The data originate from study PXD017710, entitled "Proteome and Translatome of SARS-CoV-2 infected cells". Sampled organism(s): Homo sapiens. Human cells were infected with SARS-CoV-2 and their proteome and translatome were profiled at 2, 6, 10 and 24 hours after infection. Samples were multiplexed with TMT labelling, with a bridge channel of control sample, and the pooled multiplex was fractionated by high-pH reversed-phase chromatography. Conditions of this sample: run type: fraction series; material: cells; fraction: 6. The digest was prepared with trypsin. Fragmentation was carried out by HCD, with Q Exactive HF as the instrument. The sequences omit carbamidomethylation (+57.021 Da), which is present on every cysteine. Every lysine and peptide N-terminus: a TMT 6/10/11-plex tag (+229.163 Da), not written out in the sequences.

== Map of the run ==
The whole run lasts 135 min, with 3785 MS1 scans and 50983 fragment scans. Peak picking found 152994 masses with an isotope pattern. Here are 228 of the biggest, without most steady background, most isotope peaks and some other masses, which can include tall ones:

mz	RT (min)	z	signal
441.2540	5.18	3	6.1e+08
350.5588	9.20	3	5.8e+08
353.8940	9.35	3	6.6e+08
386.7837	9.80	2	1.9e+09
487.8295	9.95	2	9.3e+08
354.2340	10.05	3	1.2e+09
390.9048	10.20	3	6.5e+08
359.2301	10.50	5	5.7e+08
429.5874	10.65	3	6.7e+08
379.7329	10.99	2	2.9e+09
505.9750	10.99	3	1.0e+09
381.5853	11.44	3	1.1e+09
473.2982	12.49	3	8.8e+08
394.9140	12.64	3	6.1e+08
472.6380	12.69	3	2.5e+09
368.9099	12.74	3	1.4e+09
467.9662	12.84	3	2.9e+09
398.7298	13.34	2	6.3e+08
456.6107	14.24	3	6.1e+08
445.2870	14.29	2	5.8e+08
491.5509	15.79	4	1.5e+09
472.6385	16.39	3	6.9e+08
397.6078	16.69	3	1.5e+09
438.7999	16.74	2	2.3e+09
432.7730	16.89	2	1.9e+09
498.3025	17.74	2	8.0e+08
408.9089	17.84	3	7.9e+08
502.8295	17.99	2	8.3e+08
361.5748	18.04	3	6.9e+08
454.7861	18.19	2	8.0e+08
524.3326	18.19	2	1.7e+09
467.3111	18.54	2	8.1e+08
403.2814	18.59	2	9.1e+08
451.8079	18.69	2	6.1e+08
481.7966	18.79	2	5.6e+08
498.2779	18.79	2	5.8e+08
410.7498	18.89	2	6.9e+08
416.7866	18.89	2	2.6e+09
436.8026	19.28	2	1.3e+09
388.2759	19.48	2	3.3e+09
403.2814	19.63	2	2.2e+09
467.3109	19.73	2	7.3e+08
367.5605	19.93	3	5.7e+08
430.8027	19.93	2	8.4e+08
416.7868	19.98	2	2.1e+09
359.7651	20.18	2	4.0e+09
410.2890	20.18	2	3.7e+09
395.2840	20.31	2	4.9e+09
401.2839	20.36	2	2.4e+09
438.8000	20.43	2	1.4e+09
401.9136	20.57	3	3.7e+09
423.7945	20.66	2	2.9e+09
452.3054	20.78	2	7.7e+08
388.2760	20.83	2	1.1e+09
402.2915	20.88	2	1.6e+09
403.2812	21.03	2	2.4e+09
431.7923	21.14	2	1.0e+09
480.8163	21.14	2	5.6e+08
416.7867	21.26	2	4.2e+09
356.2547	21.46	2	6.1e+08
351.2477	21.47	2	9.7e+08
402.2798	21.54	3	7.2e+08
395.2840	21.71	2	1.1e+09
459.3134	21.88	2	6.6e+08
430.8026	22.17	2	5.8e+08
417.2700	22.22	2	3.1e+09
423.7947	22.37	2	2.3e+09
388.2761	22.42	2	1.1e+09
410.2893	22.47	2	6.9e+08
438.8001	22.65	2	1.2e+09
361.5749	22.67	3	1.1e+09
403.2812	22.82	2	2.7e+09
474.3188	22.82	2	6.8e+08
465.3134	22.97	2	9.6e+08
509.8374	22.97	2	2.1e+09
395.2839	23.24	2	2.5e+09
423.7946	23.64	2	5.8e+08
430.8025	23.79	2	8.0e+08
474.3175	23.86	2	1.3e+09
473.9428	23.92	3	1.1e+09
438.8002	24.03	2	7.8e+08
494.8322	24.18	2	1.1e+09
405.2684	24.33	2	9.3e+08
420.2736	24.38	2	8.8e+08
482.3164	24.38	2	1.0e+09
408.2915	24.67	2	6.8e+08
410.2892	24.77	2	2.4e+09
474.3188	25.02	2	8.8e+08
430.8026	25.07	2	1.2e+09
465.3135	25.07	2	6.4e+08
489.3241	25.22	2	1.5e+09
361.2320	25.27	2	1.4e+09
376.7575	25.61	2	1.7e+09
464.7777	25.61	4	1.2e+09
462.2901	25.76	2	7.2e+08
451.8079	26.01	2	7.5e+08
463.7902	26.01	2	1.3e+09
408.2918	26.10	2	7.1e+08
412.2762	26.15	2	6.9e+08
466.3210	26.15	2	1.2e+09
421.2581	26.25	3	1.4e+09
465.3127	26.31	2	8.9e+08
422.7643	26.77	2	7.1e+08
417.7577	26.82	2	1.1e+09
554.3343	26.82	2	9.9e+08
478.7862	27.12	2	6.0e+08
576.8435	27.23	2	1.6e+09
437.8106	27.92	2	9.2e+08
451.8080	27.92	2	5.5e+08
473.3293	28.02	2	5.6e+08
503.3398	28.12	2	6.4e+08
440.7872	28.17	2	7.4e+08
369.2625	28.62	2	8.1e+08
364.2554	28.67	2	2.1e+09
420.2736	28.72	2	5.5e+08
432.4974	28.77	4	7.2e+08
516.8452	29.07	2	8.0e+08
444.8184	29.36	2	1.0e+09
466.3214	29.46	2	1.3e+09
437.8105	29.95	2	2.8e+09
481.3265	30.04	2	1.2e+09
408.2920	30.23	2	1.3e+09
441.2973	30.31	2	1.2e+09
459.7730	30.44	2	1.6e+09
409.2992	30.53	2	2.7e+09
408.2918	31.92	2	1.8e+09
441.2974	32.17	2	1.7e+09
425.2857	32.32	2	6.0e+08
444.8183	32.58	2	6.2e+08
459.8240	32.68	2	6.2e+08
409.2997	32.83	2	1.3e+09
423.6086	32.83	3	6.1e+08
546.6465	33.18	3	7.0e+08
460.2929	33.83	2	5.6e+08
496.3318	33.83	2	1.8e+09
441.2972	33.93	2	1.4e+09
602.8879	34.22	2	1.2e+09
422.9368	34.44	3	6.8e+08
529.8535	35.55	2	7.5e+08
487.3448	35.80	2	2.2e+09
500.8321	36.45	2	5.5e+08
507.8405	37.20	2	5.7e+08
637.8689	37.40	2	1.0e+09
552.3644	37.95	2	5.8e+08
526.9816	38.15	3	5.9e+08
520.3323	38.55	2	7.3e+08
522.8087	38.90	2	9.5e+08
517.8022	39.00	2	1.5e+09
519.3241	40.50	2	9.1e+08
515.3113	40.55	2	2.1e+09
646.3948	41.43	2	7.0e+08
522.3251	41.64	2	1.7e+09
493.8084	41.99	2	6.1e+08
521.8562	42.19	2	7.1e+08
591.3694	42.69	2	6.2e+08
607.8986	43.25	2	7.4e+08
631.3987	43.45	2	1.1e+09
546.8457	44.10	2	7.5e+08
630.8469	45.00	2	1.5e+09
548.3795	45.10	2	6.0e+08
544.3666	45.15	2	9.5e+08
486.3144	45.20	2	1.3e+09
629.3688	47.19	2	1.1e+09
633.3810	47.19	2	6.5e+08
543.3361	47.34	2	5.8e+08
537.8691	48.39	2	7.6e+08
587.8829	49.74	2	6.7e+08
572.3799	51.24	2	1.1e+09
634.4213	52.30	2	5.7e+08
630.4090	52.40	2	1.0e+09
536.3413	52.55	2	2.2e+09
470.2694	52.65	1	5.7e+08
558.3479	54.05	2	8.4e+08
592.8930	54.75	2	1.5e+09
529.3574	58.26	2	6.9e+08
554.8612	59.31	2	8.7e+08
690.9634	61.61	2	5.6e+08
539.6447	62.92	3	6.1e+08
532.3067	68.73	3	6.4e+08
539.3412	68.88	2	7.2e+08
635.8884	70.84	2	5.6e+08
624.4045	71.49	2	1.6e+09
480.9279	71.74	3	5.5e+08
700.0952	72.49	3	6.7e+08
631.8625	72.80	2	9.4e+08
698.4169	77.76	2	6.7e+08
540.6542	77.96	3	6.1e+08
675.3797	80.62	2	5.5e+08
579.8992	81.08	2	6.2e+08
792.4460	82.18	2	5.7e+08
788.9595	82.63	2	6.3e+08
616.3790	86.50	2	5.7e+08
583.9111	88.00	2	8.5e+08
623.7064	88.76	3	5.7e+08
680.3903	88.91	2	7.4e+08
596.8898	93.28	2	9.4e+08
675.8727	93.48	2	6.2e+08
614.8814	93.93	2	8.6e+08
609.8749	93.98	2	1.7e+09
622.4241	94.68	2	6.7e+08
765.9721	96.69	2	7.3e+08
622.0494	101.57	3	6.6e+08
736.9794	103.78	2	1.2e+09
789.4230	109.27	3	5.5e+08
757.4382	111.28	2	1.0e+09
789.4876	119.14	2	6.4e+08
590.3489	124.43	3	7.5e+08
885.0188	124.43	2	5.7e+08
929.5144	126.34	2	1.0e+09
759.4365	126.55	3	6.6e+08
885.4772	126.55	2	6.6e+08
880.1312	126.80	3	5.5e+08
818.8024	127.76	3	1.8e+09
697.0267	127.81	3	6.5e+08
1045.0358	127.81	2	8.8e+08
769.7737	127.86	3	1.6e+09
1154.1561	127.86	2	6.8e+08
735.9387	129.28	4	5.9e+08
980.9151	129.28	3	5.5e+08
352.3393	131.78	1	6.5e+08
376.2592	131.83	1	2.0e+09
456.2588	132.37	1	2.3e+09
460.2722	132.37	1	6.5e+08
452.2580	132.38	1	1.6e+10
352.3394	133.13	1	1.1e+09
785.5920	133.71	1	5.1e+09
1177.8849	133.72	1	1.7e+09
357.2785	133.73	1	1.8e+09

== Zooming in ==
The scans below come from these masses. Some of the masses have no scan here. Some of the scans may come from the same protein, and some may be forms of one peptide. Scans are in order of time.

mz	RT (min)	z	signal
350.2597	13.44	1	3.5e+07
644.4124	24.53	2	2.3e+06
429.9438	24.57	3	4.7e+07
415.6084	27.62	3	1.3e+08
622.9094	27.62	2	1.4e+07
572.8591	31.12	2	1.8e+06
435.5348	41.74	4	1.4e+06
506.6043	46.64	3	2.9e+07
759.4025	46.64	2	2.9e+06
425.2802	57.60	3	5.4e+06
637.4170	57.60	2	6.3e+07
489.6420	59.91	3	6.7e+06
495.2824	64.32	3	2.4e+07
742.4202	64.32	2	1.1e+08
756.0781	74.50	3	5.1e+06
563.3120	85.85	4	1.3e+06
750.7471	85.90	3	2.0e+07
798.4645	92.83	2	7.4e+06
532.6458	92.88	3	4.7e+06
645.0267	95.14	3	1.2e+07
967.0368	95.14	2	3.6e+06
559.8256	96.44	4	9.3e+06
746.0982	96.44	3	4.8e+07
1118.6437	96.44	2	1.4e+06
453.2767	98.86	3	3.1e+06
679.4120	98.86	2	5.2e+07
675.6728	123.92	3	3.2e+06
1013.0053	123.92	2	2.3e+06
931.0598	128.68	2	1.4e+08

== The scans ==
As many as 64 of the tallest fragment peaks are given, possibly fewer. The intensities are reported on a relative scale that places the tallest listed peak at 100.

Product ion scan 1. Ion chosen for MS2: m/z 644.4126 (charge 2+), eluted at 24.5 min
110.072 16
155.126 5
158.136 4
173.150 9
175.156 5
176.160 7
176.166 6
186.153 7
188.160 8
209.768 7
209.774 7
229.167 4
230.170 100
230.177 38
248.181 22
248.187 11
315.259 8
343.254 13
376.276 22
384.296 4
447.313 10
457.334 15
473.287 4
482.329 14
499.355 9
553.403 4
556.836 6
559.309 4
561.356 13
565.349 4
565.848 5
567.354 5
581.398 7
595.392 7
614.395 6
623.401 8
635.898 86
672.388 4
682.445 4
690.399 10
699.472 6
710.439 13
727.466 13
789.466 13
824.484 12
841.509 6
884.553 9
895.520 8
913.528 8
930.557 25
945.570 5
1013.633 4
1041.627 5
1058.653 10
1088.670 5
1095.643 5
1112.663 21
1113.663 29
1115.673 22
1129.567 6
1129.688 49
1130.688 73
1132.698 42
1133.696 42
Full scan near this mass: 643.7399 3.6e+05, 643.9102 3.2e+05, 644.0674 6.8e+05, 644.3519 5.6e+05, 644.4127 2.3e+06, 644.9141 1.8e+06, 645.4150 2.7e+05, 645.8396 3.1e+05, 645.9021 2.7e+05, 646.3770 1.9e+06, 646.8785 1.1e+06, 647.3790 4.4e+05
Call: LRVENAK [99%]
Annotation: 376.28 = y(1); 447.31 = y(2); 561.36 = y(3); 690.40 = y(4); 789.47 = y(5); 945.57 = y(6); 473.29 = y(6)^2; 343.25 = b(1); 499.36 = b(2); 727.47 = b(4); 841.51 = b(5); 672.39 = y(4)-H2O; 482.33 = b(2)-NH3; 581.40 = b(3)-NH3; 710.44 = b(4)-NH3; 824.48 = b(5)-NH3; 895.52 = b(6)-NH3; 315.26 = a(1); 699.47 = a(4); 635.90 = p-NH3^2; 230.17 = tag ion

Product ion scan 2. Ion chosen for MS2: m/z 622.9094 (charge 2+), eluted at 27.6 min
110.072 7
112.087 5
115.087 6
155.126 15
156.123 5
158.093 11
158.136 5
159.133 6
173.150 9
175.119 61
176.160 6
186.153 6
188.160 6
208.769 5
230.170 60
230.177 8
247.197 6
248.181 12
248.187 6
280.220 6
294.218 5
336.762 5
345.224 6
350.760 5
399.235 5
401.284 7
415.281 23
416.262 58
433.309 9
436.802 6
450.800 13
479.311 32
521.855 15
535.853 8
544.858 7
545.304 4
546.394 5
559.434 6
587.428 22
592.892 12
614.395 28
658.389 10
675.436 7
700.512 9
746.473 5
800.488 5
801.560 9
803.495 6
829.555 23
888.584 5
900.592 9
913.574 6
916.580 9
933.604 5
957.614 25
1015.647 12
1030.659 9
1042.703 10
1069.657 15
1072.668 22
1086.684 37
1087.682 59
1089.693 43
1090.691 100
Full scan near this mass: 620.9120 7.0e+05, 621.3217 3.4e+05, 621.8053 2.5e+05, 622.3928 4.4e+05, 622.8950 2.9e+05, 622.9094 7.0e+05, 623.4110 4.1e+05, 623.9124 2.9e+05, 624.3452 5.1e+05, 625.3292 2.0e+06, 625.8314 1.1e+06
Call: KLEAGIR [99%]
Annotation: 175.12 = y(1); 345.22 = y(3); 416.26 = y(4); 545.30 = y(5); 658.39 = y(6); 587.43 = b(1); 700.51 = b(2); 829.56 = b(3); 900.59 = b(4); 450.80 = b(4)^2; 957.61 = b(5); 479.31 = b(5)^2; 535.85 = b(6)^2; 158.09 = y(1)-NH3; 399.24 = y(4)-NH3; 559.43 = a(1); 801.56 = a(3); 614.40 = p-NH3^2; 112.09 = immonium R-NH3; 230.17 = tag ion

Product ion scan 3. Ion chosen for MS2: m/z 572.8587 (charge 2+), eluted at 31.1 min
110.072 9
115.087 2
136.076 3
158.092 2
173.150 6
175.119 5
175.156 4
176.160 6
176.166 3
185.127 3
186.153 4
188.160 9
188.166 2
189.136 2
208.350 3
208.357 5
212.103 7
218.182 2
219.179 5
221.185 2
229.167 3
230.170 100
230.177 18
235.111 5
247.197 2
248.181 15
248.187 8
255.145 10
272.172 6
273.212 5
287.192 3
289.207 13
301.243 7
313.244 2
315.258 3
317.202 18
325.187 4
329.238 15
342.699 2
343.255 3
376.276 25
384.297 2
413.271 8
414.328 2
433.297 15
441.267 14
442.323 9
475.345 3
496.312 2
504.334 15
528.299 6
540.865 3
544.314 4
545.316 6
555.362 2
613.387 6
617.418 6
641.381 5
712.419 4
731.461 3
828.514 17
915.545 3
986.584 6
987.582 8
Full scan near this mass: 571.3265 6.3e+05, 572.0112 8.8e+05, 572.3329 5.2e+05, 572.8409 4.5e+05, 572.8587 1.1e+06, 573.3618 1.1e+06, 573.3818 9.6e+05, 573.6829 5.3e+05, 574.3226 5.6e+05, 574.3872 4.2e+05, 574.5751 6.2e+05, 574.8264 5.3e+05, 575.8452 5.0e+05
Call: SPNLAGK [99%]
Annotation: 376.28 = y(1); 433.30 = y(2); 504.33 = y(3); 617.42 = y(4); 731.46 = y(5); 828.51 = y(6); 317.20 = b(1); 528.30 = b(3); 641.38 = b(4); 712.42 = b(5); 289.21 = a(1); 613.39 = a(4); 325.19 = internal PNL; 230.17 = tag ion

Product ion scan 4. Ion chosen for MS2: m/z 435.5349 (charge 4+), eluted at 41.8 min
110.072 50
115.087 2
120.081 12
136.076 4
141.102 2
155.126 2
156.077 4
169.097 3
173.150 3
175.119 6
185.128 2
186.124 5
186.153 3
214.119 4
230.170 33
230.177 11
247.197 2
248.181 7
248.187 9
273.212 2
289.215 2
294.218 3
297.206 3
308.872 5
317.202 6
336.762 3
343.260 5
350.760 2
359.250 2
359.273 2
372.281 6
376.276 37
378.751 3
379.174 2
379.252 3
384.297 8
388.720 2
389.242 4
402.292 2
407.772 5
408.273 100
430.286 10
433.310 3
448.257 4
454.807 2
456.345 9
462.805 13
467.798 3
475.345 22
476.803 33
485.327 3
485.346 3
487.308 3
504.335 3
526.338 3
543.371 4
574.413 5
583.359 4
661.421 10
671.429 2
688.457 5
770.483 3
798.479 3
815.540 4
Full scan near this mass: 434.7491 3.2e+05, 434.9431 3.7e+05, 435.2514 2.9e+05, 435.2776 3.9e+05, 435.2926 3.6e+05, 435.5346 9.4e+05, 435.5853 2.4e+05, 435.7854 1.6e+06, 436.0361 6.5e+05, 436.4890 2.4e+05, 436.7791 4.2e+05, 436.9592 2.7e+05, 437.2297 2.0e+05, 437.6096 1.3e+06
Call: KLDHVNVVK [99%]
Annotation: 376.28 = y(1); 475.35 = y(2); 574.41 = y(3); 688.46 = y(4); 294.22 = b(1)^2; 350.76 = b(2)^2; 815.54 = b(3); 408.27 = b(3)^2; 476.80 = b(4)^2; 526.34 = b(5)^2; 583.36 = b(6)^2; 389.24 = b(6)^3; 359.25 = y(1)-NH3; 671.43 = y(4)-NH3; 467.80 = b(4)-H2O^2; 186.12 = internal VN-CO; 214.12 = internal VN; 110.07 = immonium H; 230.17 = tag ion

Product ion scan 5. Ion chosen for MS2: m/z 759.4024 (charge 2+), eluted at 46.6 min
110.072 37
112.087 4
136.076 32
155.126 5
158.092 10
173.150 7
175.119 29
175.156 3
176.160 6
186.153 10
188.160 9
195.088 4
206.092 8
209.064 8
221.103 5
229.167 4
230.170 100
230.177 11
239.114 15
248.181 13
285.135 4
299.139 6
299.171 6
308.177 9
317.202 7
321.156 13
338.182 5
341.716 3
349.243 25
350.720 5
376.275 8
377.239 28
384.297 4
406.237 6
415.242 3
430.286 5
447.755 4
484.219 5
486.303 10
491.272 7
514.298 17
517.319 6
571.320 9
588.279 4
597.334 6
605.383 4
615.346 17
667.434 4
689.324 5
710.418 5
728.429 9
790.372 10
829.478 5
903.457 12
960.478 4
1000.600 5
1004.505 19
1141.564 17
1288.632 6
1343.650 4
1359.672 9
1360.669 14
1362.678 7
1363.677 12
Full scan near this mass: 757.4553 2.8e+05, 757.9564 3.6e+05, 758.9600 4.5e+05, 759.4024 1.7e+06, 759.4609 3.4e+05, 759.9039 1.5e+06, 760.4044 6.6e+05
Call: FHTITTSYYR [99%]
Annotation: 175.12 = y(1); 338.18 = y(2); 588.28 = y(4); 689.32 = y(5); 790.37 = y(6); 903.46 = y(7); 1004.51 = y(8); 1141.56 = y(9); 377.24 = b(1); 514.30 = b(2); 615.35 = b(3); 728.43 = b(4); 829.48 = b(5); 415.24 = b(5)^2; 158.09 = y(1)-NH3; 321.16 = y(2)-NH3; 484.22 = y(3)-NH3; 597.33 = b(3)-H2O; 710.42 = b(4)-H2O; 406.24 = b(5)-H2O^2; 349.24 = a(1); 486.30 = a(2); 221.10 = internal HT-H2O; 239.11 = internal HT; 110.07 = immonium H; 112.09 = immonium R-NH3; 136.08 = immonium Y; 230.17 = tag ion

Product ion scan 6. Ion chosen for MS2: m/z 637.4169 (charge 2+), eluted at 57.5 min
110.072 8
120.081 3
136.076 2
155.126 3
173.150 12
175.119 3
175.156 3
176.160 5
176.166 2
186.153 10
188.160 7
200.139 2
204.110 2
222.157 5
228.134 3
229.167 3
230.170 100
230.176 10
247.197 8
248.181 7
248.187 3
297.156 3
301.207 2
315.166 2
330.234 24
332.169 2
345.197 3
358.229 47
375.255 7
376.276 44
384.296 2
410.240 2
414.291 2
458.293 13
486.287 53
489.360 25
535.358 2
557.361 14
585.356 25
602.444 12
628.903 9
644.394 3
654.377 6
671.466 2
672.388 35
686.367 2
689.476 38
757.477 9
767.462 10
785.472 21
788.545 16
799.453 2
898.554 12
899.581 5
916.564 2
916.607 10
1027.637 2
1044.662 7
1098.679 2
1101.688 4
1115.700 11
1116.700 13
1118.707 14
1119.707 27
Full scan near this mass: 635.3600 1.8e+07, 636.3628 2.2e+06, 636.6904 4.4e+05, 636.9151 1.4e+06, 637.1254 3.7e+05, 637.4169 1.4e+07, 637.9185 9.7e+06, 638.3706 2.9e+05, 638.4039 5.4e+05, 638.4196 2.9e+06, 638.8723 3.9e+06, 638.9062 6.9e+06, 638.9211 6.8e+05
Call: QQVSLLK [99%]
Annotation: 376.28 = y(1); 489.36 = y(2); 602.44 = y(3); 689.48 = y(4); 788.55 = y(5); 916.61 = y(6); 358.23 = b(1); 486.29 = b(2); 585.36 = b(3); 672.39 = b(4); 785.47 = b(5); 898.55 = b(6); 671.47 = y(4)-H2O; 899.58 = y(6)-NH3; 654.38 = b(4)-H2O; 767.46 = b(5)-H2O; 330.23 = a(1); 458.29 = a(2); 557.36 = a(3); 644.39 = a(4); 757.48 = a(5); 628.90 = p-NH3^2; 200.14 = internal QV-CO; 228.13 = internal QV; 297.16 = internal QVS-H2O; 315.17 = internal QVS; 230.17 = tag ion

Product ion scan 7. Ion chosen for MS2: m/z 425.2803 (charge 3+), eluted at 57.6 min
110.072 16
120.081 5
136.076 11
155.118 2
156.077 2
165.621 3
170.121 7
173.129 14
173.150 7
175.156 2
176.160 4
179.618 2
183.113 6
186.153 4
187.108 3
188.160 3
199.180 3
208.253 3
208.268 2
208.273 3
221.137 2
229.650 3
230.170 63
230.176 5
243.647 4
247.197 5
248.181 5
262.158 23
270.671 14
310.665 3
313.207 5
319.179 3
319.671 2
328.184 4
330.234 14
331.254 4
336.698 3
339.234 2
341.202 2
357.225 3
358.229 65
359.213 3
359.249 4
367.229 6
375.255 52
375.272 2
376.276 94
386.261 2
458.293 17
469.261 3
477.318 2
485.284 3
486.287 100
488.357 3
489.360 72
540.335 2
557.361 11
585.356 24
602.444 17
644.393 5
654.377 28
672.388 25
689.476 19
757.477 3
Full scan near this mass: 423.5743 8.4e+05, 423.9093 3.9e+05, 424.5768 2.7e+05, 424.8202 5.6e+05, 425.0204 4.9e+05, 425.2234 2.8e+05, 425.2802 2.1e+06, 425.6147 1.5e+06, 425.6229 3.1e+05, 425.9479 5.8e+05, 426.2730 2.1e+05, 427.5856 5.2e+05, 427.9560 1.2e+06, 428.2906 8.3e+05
The same neutral mass as scan 6, in a different charge state and at about the same time. The peaks in common include that scan's b(1), b(2), b(3), b(4), y(1), y(2), y(3) and y(4).
Call: QQVSLLK [99%]
Annotation: 376.28 = y(1); 489.36 = y(2); 602.44 = y(3); 689.48 = y(4); 358.23 = b(1); 486.29 = b(2); 585.36 = b(3); 672.39 = b(4); 359.25 = y(1)-NH3; 386.26 = y(5)-NH3^2; 469.26 = b(2)-NH3; 654.38 = b(4)-H2O; 330.23 = a(1); 458.29 = a(2); 557.36 = a(3); 644.39 = a(4); 187.11 = internal VS; 230.17 = tag ion

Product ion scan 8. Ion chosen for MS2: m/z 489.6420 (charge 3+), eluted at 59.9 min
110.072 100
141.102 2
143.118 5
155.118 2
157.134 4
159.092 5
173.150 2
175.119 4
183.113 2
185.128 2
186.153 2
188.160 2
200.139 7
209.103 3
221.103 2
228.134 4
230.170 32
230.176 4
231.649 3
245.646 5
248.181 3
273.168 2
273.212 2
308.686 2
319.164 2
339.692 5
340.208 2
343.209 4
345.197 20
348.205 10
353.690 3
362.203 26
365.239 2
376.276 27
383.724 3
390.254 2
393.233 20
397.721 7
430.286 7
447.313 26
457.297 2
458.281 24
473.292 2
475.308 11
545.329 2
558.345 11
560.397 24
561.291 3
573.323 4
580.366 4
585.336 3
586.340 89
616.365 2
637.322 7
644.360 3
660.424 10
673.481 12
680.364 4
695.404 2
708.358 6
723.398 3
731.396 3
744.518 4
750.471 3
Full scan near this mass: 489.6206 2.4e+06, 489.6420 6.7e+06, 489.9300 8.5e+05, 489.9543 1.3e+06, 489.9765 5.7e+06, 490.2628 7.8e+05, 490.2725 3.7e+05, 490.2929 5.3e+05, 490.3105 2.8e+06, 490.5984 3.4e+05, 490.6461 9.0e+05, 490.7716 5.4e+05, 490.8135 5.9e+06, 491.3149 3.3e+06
Call: DIQHAILAK [99%]
Annotation: 376.28 = y(1); 447.31 = y(2); 560.40 = y(3); 673.48 = y(4); 744.52 = y(5); 345.20 = b(1); 458.28 = b(2); 586.34 = b(3); 723.40 = b(4); 362.20 = b(4)^2; 397.72 = b(5)^2; 353.69 = b(4)-NH3^2; 430.29 = a(2); 558.35 = a(3); 695.40 = a(4); 157.13 = internal AI-CO; 185.13 = internal AI; 209.10 = internal HA; 110.07 = immonium H; 230.17 = tag ion

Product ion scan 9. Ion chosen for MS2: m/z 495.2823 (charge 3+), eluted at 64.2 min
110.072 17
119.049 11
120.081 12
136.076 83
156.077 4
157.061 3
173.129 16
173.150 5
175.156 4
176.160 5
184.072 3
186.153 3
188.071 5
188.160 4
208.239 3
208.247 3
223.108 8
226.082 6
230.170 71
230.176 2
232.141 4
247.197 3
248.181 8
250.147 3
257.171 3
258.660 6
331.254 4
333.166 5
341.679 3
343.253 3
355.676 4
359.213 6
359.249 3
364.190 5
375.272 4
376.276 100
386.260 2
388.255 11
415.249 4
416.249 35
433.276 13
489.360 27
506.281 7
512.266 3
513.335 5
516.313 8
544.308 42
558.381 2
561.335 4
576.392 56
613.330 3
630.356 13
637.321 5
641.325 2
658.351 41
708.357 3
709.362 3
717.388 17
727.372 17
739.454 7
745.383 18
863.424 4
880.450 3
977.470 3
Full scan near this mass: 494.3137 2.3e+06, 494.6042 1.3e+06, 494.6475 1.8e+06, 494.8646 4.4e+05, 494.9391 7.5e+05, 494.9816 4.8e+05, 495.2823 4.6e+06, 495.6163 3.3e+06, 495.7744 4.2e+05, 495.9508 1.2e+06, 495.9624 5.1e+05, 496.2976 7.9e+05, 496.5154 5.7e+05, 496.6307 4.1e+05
Call: WQNSYSIK [99%]
Annotation: 376.28 = y(1); 489.36 = y(2); 576.39 = y(3); 739.45 = y(4); 416.25 = b(1); 544.31 = b(2); 658.35 = b(3); 745.38 = b(4); 359.25 = y(1)-NH3; 558.38 = y(3)-H2O; 641.33 = b(3)-NH3; 727.37 = b(4)-H2O; 977.47 = b(6)-H2O; 388.26 = a(1); 516.31 = a(2); 630.36 = a(3); 717.39 = a(4); 364.19 = internal YSI; 136.08 = immonium Y; 230.17 = tag ion

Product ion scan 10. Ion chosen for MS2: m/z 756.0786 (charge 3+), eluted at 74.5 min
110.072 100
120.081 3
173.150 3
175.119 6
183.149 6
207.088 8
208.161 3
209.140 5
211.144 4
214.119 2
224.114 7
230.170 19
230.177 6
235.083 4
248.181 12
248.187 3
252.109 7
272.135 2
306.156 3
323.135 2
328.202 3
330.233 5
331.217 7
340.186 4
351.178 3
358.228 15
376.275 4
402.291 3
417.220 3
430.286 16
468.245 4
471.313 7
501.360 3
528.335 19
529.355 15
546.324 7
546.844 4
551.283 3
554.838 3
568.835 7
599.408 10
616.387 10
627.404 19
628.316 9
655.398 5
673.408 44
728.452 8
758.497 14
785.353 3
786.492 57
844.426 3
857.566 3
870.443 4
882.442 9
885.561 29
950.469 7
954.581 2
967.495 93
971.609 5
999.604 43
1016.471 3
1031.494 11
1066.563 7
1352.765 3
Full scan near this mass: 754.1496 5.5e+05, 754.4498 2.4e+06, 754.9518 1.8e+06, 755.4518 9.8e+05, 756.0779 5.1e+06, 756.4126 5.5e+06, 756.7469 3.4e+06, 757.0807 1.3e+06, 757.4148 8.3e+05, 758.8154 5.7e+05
Call: TVVSGLVNHVPLEQM(+15.99)QNR [99%]
Annotation: 175.12 = y(1); 417.22 = y(3); 1031.49 = y(8); 331.22 = b(1); 430.29 = b(2); 529.36 = b(3); 616.39 = b(4); 673.41 = b(5); 786.49 = b(6); 885.56 = b(7); 999.60 = b(8); 568.84 = b(9)^2; 272.14 = y(2)-NH3; 628.32 = y(5)-CH4SO; 870.44 = y(7)-CH4SO; 967.50 = y(8)-CH4SO; 1066.56 = y(9)-CH4SO; 655.40 = b(5)-H2O; 402.29 = a(2); 501.36 = a(3); 758.50 = a(6); 857.57 = a(7); 971.61 = a(8); 183.15 = internal PL-CO; 211.14 = internal PL; 214.12 = internal VN; 224.11 = internal NH-CO; 252.11 = internal NH; 340.19 = internal PLE; 351.18 = internal VNH; 468.25 = internal PLEQ; 110.07 = immonium H; 230.17 = tag ion

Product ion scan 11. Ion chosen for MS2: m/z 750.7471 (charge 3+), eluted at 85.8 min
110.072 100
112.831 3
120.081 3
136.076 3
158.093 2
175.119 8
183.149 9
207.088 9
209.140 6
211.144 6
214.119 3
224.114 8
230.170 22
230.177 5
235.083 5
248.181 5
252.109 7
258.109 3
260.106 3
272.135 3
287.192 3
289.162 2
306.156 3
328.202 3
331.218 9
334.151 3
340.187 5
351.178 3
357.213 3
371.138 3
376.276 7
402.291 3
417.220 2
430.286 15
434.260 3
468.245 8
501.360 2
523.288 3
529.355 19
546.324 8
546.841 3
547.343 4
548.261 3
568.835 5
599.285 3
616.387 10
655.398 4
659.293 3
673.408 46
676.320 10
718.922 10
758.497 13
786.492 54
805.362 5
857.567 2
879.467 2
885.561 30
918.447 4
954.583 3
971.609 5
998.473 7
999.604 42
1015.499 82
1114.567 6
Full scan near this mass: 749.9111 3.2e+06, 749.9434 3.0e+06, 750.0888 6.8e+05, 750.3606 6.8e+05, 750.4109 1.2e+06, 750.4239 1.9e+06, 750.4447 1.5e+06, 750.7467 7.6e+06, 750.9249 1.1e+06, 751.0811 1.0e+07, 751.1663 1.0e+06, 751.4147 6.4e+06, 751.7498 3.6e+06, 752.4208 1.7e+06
Compared with scan 10, the neutral mass is about 15.99 Da lighter. Recurring here: that scan's b(4), b(5), b(6), b(7), b(8), b(9)^2, y(1) and y(3). Moved by the same mass: that scan's y(8) to 1015.50.
Call: TVVSGLVNHVPLEQMQNR [99%]
Annotation: 175.12 = y(1); 289.16 = y(2); 417.22 = y(3); 548.26 = y(4); 676.32 = y(5); 805.36 = y(6); 918.45 = y(7); 1015.50 = y(8); 1114.57 = y(9); 331.22 = b(1); 430.29 = b(2); 529.36 = b(3); 616.39 = b(4); 673.41 = b(5); 786.49 = b(6); 885.56 = b(7); 999.60 = b(8); 568.84 = b(9)^2; 158.09 = y(1)-NH3; 272.14 = y(2)-NH3; 659.29 = y(5)-NH3; 998.47 = y(8)-NH3; 655.40 = b(5)-H2O; 402.29 = a(2); 501.36 = a(3); 758.50 = a(6); 857.57 = a(7); 971.61 = a(8); 183.15 = internal PL-CO; 211.14 = internal PL; 214.12 = internal VN; 224.11 = internal NH-CO; 252.11 = internal NH; 258.11 = internal EQ; 260.11 = internal QM; 340.19 = internal PLE; 351.18 = internal VNH; 357.21 = internal VSGL; 468.25 = internal PLEQ; 599.29 = internal PLEQM; 110.07 = immonium H; 230.17 = tag ion

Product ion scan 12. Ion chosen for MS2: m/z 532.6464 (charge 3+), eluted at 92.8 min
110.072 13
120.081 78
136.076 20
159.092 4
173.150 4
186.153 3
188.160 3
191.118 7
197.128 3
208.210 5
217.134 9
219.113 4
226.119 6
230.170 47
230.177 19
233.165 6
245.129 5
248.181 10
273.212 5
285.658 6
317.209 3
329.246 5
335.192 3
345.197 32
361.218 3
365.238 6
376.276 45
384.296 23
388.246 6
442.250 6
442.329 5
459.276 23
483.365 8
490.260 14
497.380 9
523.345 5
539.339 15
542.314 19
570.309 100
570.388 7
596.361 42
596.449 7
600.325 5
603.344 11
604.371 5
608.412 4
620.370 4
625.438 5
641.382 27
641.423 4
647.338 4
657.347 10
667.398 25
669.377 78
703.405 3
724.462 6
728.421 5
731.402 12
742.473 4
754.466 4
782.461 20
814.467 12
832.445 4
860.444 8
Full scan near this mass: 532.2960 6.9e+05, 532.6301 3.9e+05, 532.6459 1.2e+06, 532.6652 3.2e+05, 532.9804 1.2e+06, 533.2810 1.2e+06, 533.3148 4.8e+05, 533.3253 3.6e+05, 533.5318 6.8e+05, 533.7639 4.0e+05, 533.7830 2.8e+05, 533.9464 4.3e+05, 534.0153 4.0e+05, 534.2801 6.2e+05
Call: DPQVLFAGYK [99%]
Annotation: 376.28 = y(1); 539.34 = y(2); 596.36 = y(3); 667.40 = y(4); 814.47 = y(5); 345.20 = b(1); 442.25 = b(2); 570.31 = b(3); 669.38 = b(4); 782.46 = b(5); 542.31 = a(3); 641.38 = a(4); 754.47 = a(5); 191.12 = internal FA-CO; 219.11 = internal FA; 226.12 = internal PQ; 120.08 = immonium F; 136.08 = immonium Y; 230.17 = tag ion

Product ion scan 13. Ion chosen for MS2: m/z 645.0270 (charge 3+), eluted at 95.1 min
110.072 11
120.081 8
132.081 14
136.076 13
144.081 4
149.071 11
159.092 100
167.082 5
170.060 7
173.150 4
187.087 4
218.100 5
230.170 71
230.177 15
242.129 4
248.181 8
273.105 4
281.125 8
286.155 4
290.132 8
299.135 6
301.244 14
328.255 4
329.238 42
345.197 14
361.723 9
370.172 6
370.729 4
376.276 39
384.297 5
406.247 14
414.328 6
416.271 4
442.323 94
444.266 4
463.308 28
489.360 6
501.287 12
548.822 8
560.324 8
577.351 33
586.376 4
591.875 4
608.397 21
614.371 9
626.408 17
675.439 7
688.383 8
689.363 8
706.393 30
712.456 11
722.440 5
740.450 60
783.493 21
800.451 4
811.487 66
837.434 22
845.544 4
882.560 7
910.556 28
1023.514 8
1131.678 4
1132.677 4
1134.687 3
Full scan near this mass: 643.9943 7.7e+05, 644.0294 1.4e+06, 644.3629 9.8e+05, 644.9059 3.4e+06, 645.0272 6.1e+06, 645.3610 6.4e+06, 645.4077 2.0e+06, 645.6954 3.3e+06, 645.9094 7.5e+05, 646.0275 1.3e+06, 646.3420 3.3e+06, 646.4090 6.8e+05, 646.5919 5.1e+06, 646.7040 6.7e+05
Call: VLPSNAVWMENSK [99%]
Annotation: 376.28 = y(1); 463.31 = y(2); 577.35 = y(3); 706.39 = y(4); 837.43 = y(5); 1023.51 = y(6); 329.24 = b(1); 442.32 = b(2); 626.41 = b(4); 740.45 = b(5); 811.49 = b(6); 910.56 = b(7); 560.32 = y(3)-NH3; 688.38 = y(4)-H2O; 689.36 = y(4)-NH3; 608.40 = b(4)-H2O; 722.44 = b(5)-H2O; 301.24 = a(1); 414.33 = a(2); 712.46 = a(5); 783.49 = a(6); 882.56 = a(7); 281.13 = internal PSN-H2O; 286.16 = internal VW; 299.14 = internal PSN; 370.17 = internal PSNA; 159.09 = immonium W; 230.17 = tag ion

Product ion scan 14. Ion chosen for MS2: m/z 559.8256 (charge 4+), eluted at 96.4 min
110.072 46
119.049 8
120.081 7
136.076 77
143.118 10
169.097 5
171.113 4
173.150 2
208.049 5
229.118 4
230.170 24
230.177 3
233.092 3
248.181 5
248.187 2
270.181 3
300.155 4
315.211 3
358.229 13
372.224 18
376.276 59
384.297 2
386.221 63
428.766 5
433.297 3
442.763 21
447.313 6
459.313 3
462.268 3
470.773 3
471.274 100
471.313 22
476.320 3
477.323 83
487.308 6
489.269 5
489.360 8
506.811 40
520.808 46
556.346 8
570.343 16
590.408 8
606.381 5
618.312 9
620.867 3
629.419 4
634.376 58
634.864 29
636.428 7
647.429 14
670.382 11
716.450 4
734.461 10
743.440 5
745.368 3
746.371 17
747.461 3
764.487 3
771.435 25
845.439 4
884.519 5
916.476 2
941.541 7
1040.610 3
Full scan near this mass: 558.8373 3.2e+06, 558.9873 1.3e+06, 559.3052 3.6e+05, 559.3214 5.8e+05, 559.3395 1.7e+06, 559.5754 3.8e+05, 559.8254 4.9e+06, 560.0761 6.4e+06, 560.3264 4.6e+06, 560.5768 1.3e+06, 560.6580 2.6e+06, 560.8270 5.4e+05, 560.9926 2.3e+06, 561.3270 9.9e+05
Call: QLYHLGVVEAYSGLTK [99%]
Annotation: 376.28 = y(1); 477.32 = y(2); 590.41 = y(3); 647.43 = y(4); 734.46 = y(5); 358.23 = b(1); 471.31 = b(2); 634.38 = b(3); 771.44 = b(4); 386.22 = b(4)^2; 884.52 = b(5); 442.76 = b(5)^2; 941.54 = b(6); 471.27 = b(6)^2; 1040.61 = b(7); 520.81 = b(7)^2; 570.34 = b(8)^2; 634.86 = b(9)^2; 670.38 = b(10)^2; 459.31 = y(2)-H2O; 629.42 = y(4)-H2O; 315.21 = y(4)-H2O^2; 716.45 = y(5)-H2O; 462.27 = b(6)-H2O^2; 606.38 = a(3); 743.44 = a(4); 143.12 = internal LG-CO; 171.11 = internal LG; 229.12 = internal VE; 270.18 = internal LGV; 300.16 = internal VEA; 110.07 = immonium H; 136.08 = immonium Y; 230.17 = tag ion
Probable second peptide in the scan: QMEQVAQFLK (3+), giving 489.27 = b(2); 489.36 = y(2); 618.31 = b(3); 636.43 = y(3); 746.37 = b(4); 764.49 = y(4); 845.44 = b(5); 916.48 = b(6)

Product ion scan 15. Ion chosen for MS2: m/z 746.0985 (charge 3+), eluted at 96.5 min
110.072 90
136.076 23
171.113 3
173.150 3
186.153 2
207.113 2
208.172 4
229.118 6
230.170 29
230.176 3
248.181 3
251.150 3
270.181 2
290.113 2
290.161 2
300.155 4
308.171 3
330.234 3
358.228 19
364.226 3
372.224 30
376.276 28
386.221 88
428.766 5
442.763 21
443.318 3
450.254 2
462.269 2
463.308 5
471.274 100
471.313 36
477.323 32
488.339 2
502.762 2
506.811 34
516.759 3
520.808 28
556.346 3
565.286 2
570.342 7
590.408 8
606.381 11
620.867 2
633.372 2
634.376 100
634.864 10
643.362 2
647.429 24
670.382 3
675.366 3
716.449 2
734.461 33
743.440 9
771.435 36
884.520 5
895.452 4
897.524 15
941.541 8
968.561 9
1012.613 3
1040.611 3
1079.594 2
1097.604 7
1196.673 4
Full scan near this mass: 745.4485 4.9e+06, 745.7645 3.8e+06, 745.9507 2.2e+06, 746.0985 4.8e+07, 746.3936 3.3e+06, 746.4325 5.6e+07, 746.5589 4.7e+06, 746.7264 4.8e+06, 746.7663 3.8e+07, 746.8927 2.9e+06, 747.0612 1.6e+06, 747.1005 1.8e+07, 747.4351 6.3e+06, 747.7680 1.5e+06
The same neutral mass as scan 14, at another charge and at about the same time. Recurring here: scan 14's b(8)^2, b(9)^2, b(10)^2, y(1), y(2), y(3), y(4) and y(5).
Call: QLYHLGVVEAYSGLTK [99%]
Annotation: 376.28 = y(1); 477.32 = y(2); 590.41 = y(3); 647.43 = y(4); 734.46 = y(5); 897.52 = y(6); 968.56 = y(7); 1097.60 = y(8); 1196.67 = y(9); 358.23 = b(1); 471.31 = b(2); 634.38 = b(3); 771.44 = b(4); 386.22 = b(4)^2; 884.52 = b(5); 442.76 = b(5)^2; 941.54 = b(6); 471.27 = b(6)^2; 1040.61 = b(7); 520.81 = b(7)^2; 570.34 = b(8)^2; 634.86 = b(9)^2; 670.38 = b(10)^2; 716.45 = y(5)-H2O; 1079.59 = y(8)-H2O; 462.27 = b(6)-H2O^2; 330.23 = a(1); 443.32 = a(2); 606.38 = a(3); 743.44 = a(4); 1012.61 = a(7); 171.11 = internal LG; 229.12 = internal VE; 251.15 = internal HL; 270.18 = internal LGV; 300.16 = internal VEA; 308.17 = internal HLG; 110.07 = immonium H; 136.08 = immonium Y; 230.17 = tag ion

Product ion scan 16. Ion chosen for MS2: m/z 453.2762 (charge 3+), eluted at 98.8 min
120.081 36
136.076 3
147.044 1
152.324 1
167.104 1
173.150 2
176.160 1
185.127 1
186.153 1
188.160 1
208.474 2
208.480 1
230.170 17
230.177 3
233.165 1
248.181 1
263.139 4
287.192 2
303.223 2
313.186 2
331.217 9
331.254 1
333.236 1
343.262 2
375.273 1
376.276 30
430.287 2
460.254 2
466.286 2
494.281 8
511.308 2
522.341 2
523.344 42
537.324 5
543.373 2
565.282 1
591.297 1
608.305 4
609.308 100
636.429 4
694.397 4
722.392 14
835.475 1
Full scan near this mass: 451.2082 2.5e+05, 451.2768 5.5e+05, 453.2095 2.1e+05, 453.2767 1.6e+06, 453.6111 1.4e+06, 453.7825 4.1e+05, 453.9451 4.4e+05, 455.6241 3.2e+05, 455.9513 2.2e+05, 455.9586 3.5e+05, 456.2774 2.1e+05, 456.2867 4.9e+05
Call: TYDLLFK [99%]
Annotation: 376.28 = y(1); 523.34 = y(2); 636.43 = y(3); 331.22 = b(1); 494.28 = b(2); 609.31 = b(3); 722.39 = b(4); 835.48 = b(5); 591.30 = b(3)-H2O; 303.22 = a(1); 466.29 = a(2); 694.40 = a(4); 120.08 = immonium F; 136.08 = immonium Y; 230.17 = tag ion

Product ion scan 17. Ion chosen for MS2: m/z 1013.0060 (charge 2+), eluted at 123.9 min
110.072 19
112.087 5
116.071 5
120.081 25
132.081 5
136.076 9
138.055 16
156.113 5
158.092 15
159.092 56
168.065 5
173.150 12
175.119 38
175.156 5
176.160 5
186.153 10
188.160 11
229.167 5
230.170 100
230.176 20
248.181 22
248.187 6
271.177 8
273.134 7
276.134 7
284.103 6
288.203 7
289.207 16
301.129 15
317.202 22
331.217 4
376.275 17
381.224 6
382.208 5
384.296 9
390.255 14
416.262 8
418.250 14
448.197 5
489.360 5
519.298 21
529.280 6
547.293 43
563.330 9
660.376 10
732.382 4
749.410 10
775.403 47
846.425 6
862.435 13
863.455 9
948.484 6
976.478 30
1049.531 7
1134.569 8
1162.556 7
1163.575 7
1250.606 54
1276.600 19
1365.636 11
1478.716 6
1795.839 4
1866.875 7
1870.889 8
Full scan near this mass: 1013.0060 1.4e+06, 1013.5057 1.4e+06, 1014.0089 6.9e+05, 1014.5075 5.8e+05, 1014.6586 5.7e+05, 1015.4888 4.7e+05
Call: STELDSNWNWFQLR [99%]
Annotation: 175.12 = y(1); 288.20 = y(2); 416.26 = y(3); 563.33 = y(4); 749.41 = y(5); 863.46 = y(6); 1049.53 = y(7); 1163.58 = y(8); 1250.61 = y(9); 1365.64 = y(10); 1478.72 = y(11); 317.20 = b(1); 418.25 = b(2); 547.29 = b(3); 660.38 = b(4); 775.40 = b(5); 862.44 = b(6); 976.48 = b(7); 1162.56 = b(8); 1276.60 = b(9); 158.09 = y(1)-NH3; 271.18 = y(2)-NH3; 732.38 = y(5)-NH3; 846.43 = y(6)-NH3; 529.28 = b(3)-H2O; 289.21 = a(1); 390.26 = a(2); 519.30 = a(3); 948.48 = a(7); 1134.57 = a(8); 273.13 = internal NW-CO; 276.13 = internal FQ; 301.13 = internal NW; 448.20 = internal NWF; 112.09 = immonium R-NH3; 120.08 = immonium F; 159.09 = immonium W; 230.17 = tag ion

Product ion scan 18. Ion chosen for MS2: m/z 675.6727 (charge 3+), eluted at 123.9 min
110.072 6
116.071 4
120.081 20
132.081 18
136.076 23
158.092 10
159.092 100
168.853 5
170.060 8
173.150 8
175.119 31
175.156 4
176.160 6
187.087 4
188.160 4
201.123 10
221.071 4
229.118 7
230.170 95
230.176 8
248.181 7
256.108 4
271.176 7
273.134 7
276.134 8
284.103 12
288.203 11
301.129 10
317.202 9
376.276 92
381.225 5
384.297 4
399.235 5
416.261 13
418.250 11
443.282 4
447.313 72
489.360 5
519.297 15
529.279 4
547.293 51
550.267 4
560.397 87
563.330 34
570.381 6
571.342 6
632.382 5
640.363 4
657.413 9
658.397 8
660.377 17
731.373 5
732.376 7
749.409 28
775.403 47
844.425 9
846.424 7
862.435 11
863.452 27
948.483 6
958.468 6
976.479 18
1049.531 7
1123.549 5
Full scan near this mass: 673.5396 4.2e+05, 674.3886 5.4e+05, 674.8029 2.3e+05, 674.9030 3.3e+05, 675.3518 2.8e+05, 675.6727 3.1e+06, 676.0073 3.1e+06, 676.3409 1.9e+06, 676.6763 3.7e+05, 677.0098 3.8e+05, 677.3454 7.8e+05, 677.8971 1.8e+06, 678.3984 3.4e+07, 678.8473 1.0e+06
The same neutral mass as scan 17, at another charge and at about the same time. Shared peaks include that scan's b(7), y(1), y(2), y(3), y(4), y(5), y(6) and y(7).
Call: STELDSNWNWFQLR [99%]
Annotation: 175.12 = y(1); 288.20 = y(2); 416.26 = y(3); 563.33 = y(4); 749.41 = y(5); 863.45 = y(6); 1049.53 = y(7); 317.20 = b(1); 418.25 = b(2); 547.29 = b(3); 660.38 = b(4); 775.40 = b(5); 862.44 = b(6); 976.48 = b(7); 158.09 = y(1)-NH3; 271.18 = y(2)-NH3; 399.24 = y(3)-NH3; 732.38 = y(5)-NH3; 846.42 = y(6)-NH3; 529.28 = b(3)-H2O; 844.43 = b(6)-H2O; 958.47 = b(7)-H2O; 519.30 = a(3); 632.38 = a(4); 948.48 = a(7); 201.12 = internal LD-CO; 229.12 = internal LD; 273.13 = internal NW-CO; 276.13 = internal FQ; 301.13 = internal NW; 120.08 = immonium F; 159.09 = immonium W; 230.17 = tag ion

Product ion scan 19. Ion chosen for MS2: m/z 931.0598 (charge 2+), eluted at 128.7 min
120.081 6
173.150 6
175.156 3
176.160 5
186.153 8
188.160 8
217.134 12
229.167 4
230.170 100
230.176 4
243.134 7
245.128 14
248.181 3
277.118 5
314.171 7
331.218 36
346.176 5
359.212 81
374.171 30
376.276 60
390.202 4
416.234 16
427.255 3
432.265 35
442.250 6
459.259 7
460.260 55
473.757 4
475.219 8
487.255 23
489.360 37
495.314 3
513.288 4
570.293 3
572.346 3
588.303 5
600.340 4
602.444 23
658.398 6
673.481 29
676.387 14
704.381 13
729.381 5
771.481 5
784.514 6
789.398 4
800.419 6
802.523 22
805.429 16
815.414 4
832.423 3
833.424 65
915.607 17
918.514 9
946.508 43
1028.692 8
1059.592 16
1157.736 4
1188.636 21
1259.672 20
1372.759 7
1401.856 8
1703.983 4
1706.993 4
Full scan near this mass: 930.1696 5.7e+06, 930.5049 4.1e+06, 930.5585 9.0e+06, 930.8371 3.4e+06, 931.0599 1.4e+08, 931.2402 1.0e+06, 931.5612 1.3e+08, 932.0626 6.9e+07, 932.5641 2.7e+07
Call: ETPFELIEALLK [99%]
Annotation: 376.28 = y(1); 489.36 = y(2); 602.44 = y(3); 673.48 = y(4); 802.52 = y(5); 915.61 = y(6); 1028.69 = y(7); 1157.74 = y(8); 1401.86 = y(10); 359.21 = b(1); 460.26 = b(2); 704.38 = b(4); 833.42 = b(5); 946.51 = b(6); 1059.59 = b(7); 1188.64 = b(8); 1259.67 = b(9); 1372.76 = b(10); 784.51 = y(5)-H2O; 442.25 = b(2)-H2O; 815.41 = b(5)-H2O; 331.22 = a(1); 432.27 = a(2); 676.39 = a(4); 805.43 = a(5); 918.51 = a(6); 217.13 = internal PF-CO; 243.13 = internal EL; 245.13 = internal PF; 277.12 = internal FE; 314.17 = internal IEA; 346.18 = internal TPF; 374.17 = internal PFE; 390.20 = internal FEL; 427.26 = internal LIEA; 475.22 = internal TPFE; 487.26 = internal PFEL; 600.34 = internal PFELI; 729.38 = internal PFELIE; 120.08 = immonium F; 230.17 = tag ion

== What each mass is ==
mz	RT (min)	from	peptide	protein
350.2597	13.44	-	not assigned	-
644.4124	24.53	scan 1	LRVENAK	AIMP1
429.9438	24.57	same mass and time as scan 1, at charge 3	LRVENAK	AIMP1
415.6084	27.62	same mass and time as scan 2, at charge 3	KLEAGIR	DHX9
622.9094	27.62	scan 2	KLEAGIR	DHX9
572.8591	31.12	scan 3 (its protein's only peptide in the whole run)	SPNLAGK	MTCL1 (rests on one peptide)
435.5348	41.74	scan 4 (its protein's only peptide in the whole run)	KLDHVNVVK	CAMKK1 (rests on one peptide)
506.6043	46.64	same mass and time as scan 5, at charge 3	FHTITTSYYR	RAB10
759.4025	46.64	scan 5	FHTITTSYYR	RAB10
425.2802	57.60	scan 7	QQVSLLK	AIMP1
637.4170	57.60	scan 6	QQVSLLK	AIMP1
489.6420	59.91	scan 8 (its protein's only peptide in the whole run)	DIQHAILAK	HSD17B2 (rests on one peptide)
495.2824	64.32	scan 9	WQNSYSIK	UBE2V1 (or a close relative)
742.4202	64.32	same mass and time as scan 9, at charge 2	WQNSYSIK	UBE2V1 (or a close relative)
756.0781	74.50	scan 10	TVVSGLVNHVPLEQM(+15.99)QNR	AIMP1
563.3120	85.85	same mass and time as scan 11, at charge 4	TVVSGLVNHVPLEQMQNR	AIMP1
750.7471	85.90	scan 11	TVVSGLVNHVPLEQMQNR	AIMP1
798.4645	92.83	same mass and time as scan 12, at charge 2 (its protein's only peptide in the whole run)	DPQVLFAGYK	POLR2J3 (or a close relative) (rests on one peptide)
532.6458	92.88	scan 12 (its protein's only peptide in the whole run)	DPQVLFAGYK	POLR2J3 (or a close relative) (rests on one peptide)
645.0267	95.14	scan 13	VLPSNAVWMENSK	ACOT9
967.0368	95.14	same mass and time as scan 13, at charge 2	VLPSNAVWMENSK	ACOT9
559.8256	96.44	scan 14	QLYHLGVVEAYSGLTK	DHX9
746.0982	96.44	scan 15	QLYHLGVVEAYSGLTK	DHX9
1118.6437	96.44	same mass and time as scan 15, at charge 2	QLYHLGVVEAYSGLTK	DHX9
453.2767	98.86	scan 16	TYDLLFK	RAB10
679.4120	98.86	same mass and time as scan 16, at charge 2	TYDLLFK	RAB10
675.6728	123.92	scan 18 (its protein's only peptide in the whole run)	STELDSNWNWFQLR	ARFGAP2 (rests on one peptide)
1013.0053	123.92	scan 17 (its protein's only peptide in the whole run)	STELDSNWNWFQLR	ARFGAP2 (rests on one peptide)
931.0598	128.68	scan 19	ETPFELIEALLK	DHX9

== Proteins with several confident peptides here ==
- Scans 1, 6, 7, 10 and 11: 3 peptides of Aminoacyl tRNA synthase complex-interacting multifunctional protein 1 (AIMP1, Q12904). These scans cover residues 27-33, 48-54 and 188-205 of its 312 residues.
- Scans 2, 14, 15 and 19: 3 peptides of ATP-dependent RNA helicase A (DHX9, Q08211). These scans cover residues 249-264, 497-503 and 631-642 of its 1270 residues.
- Scans 5 and 16: 2 peptides of Ras-related protein Rab-10 (RAB10, P61026). These scans cover residues 5-11 and 71-80 of its 200 residues.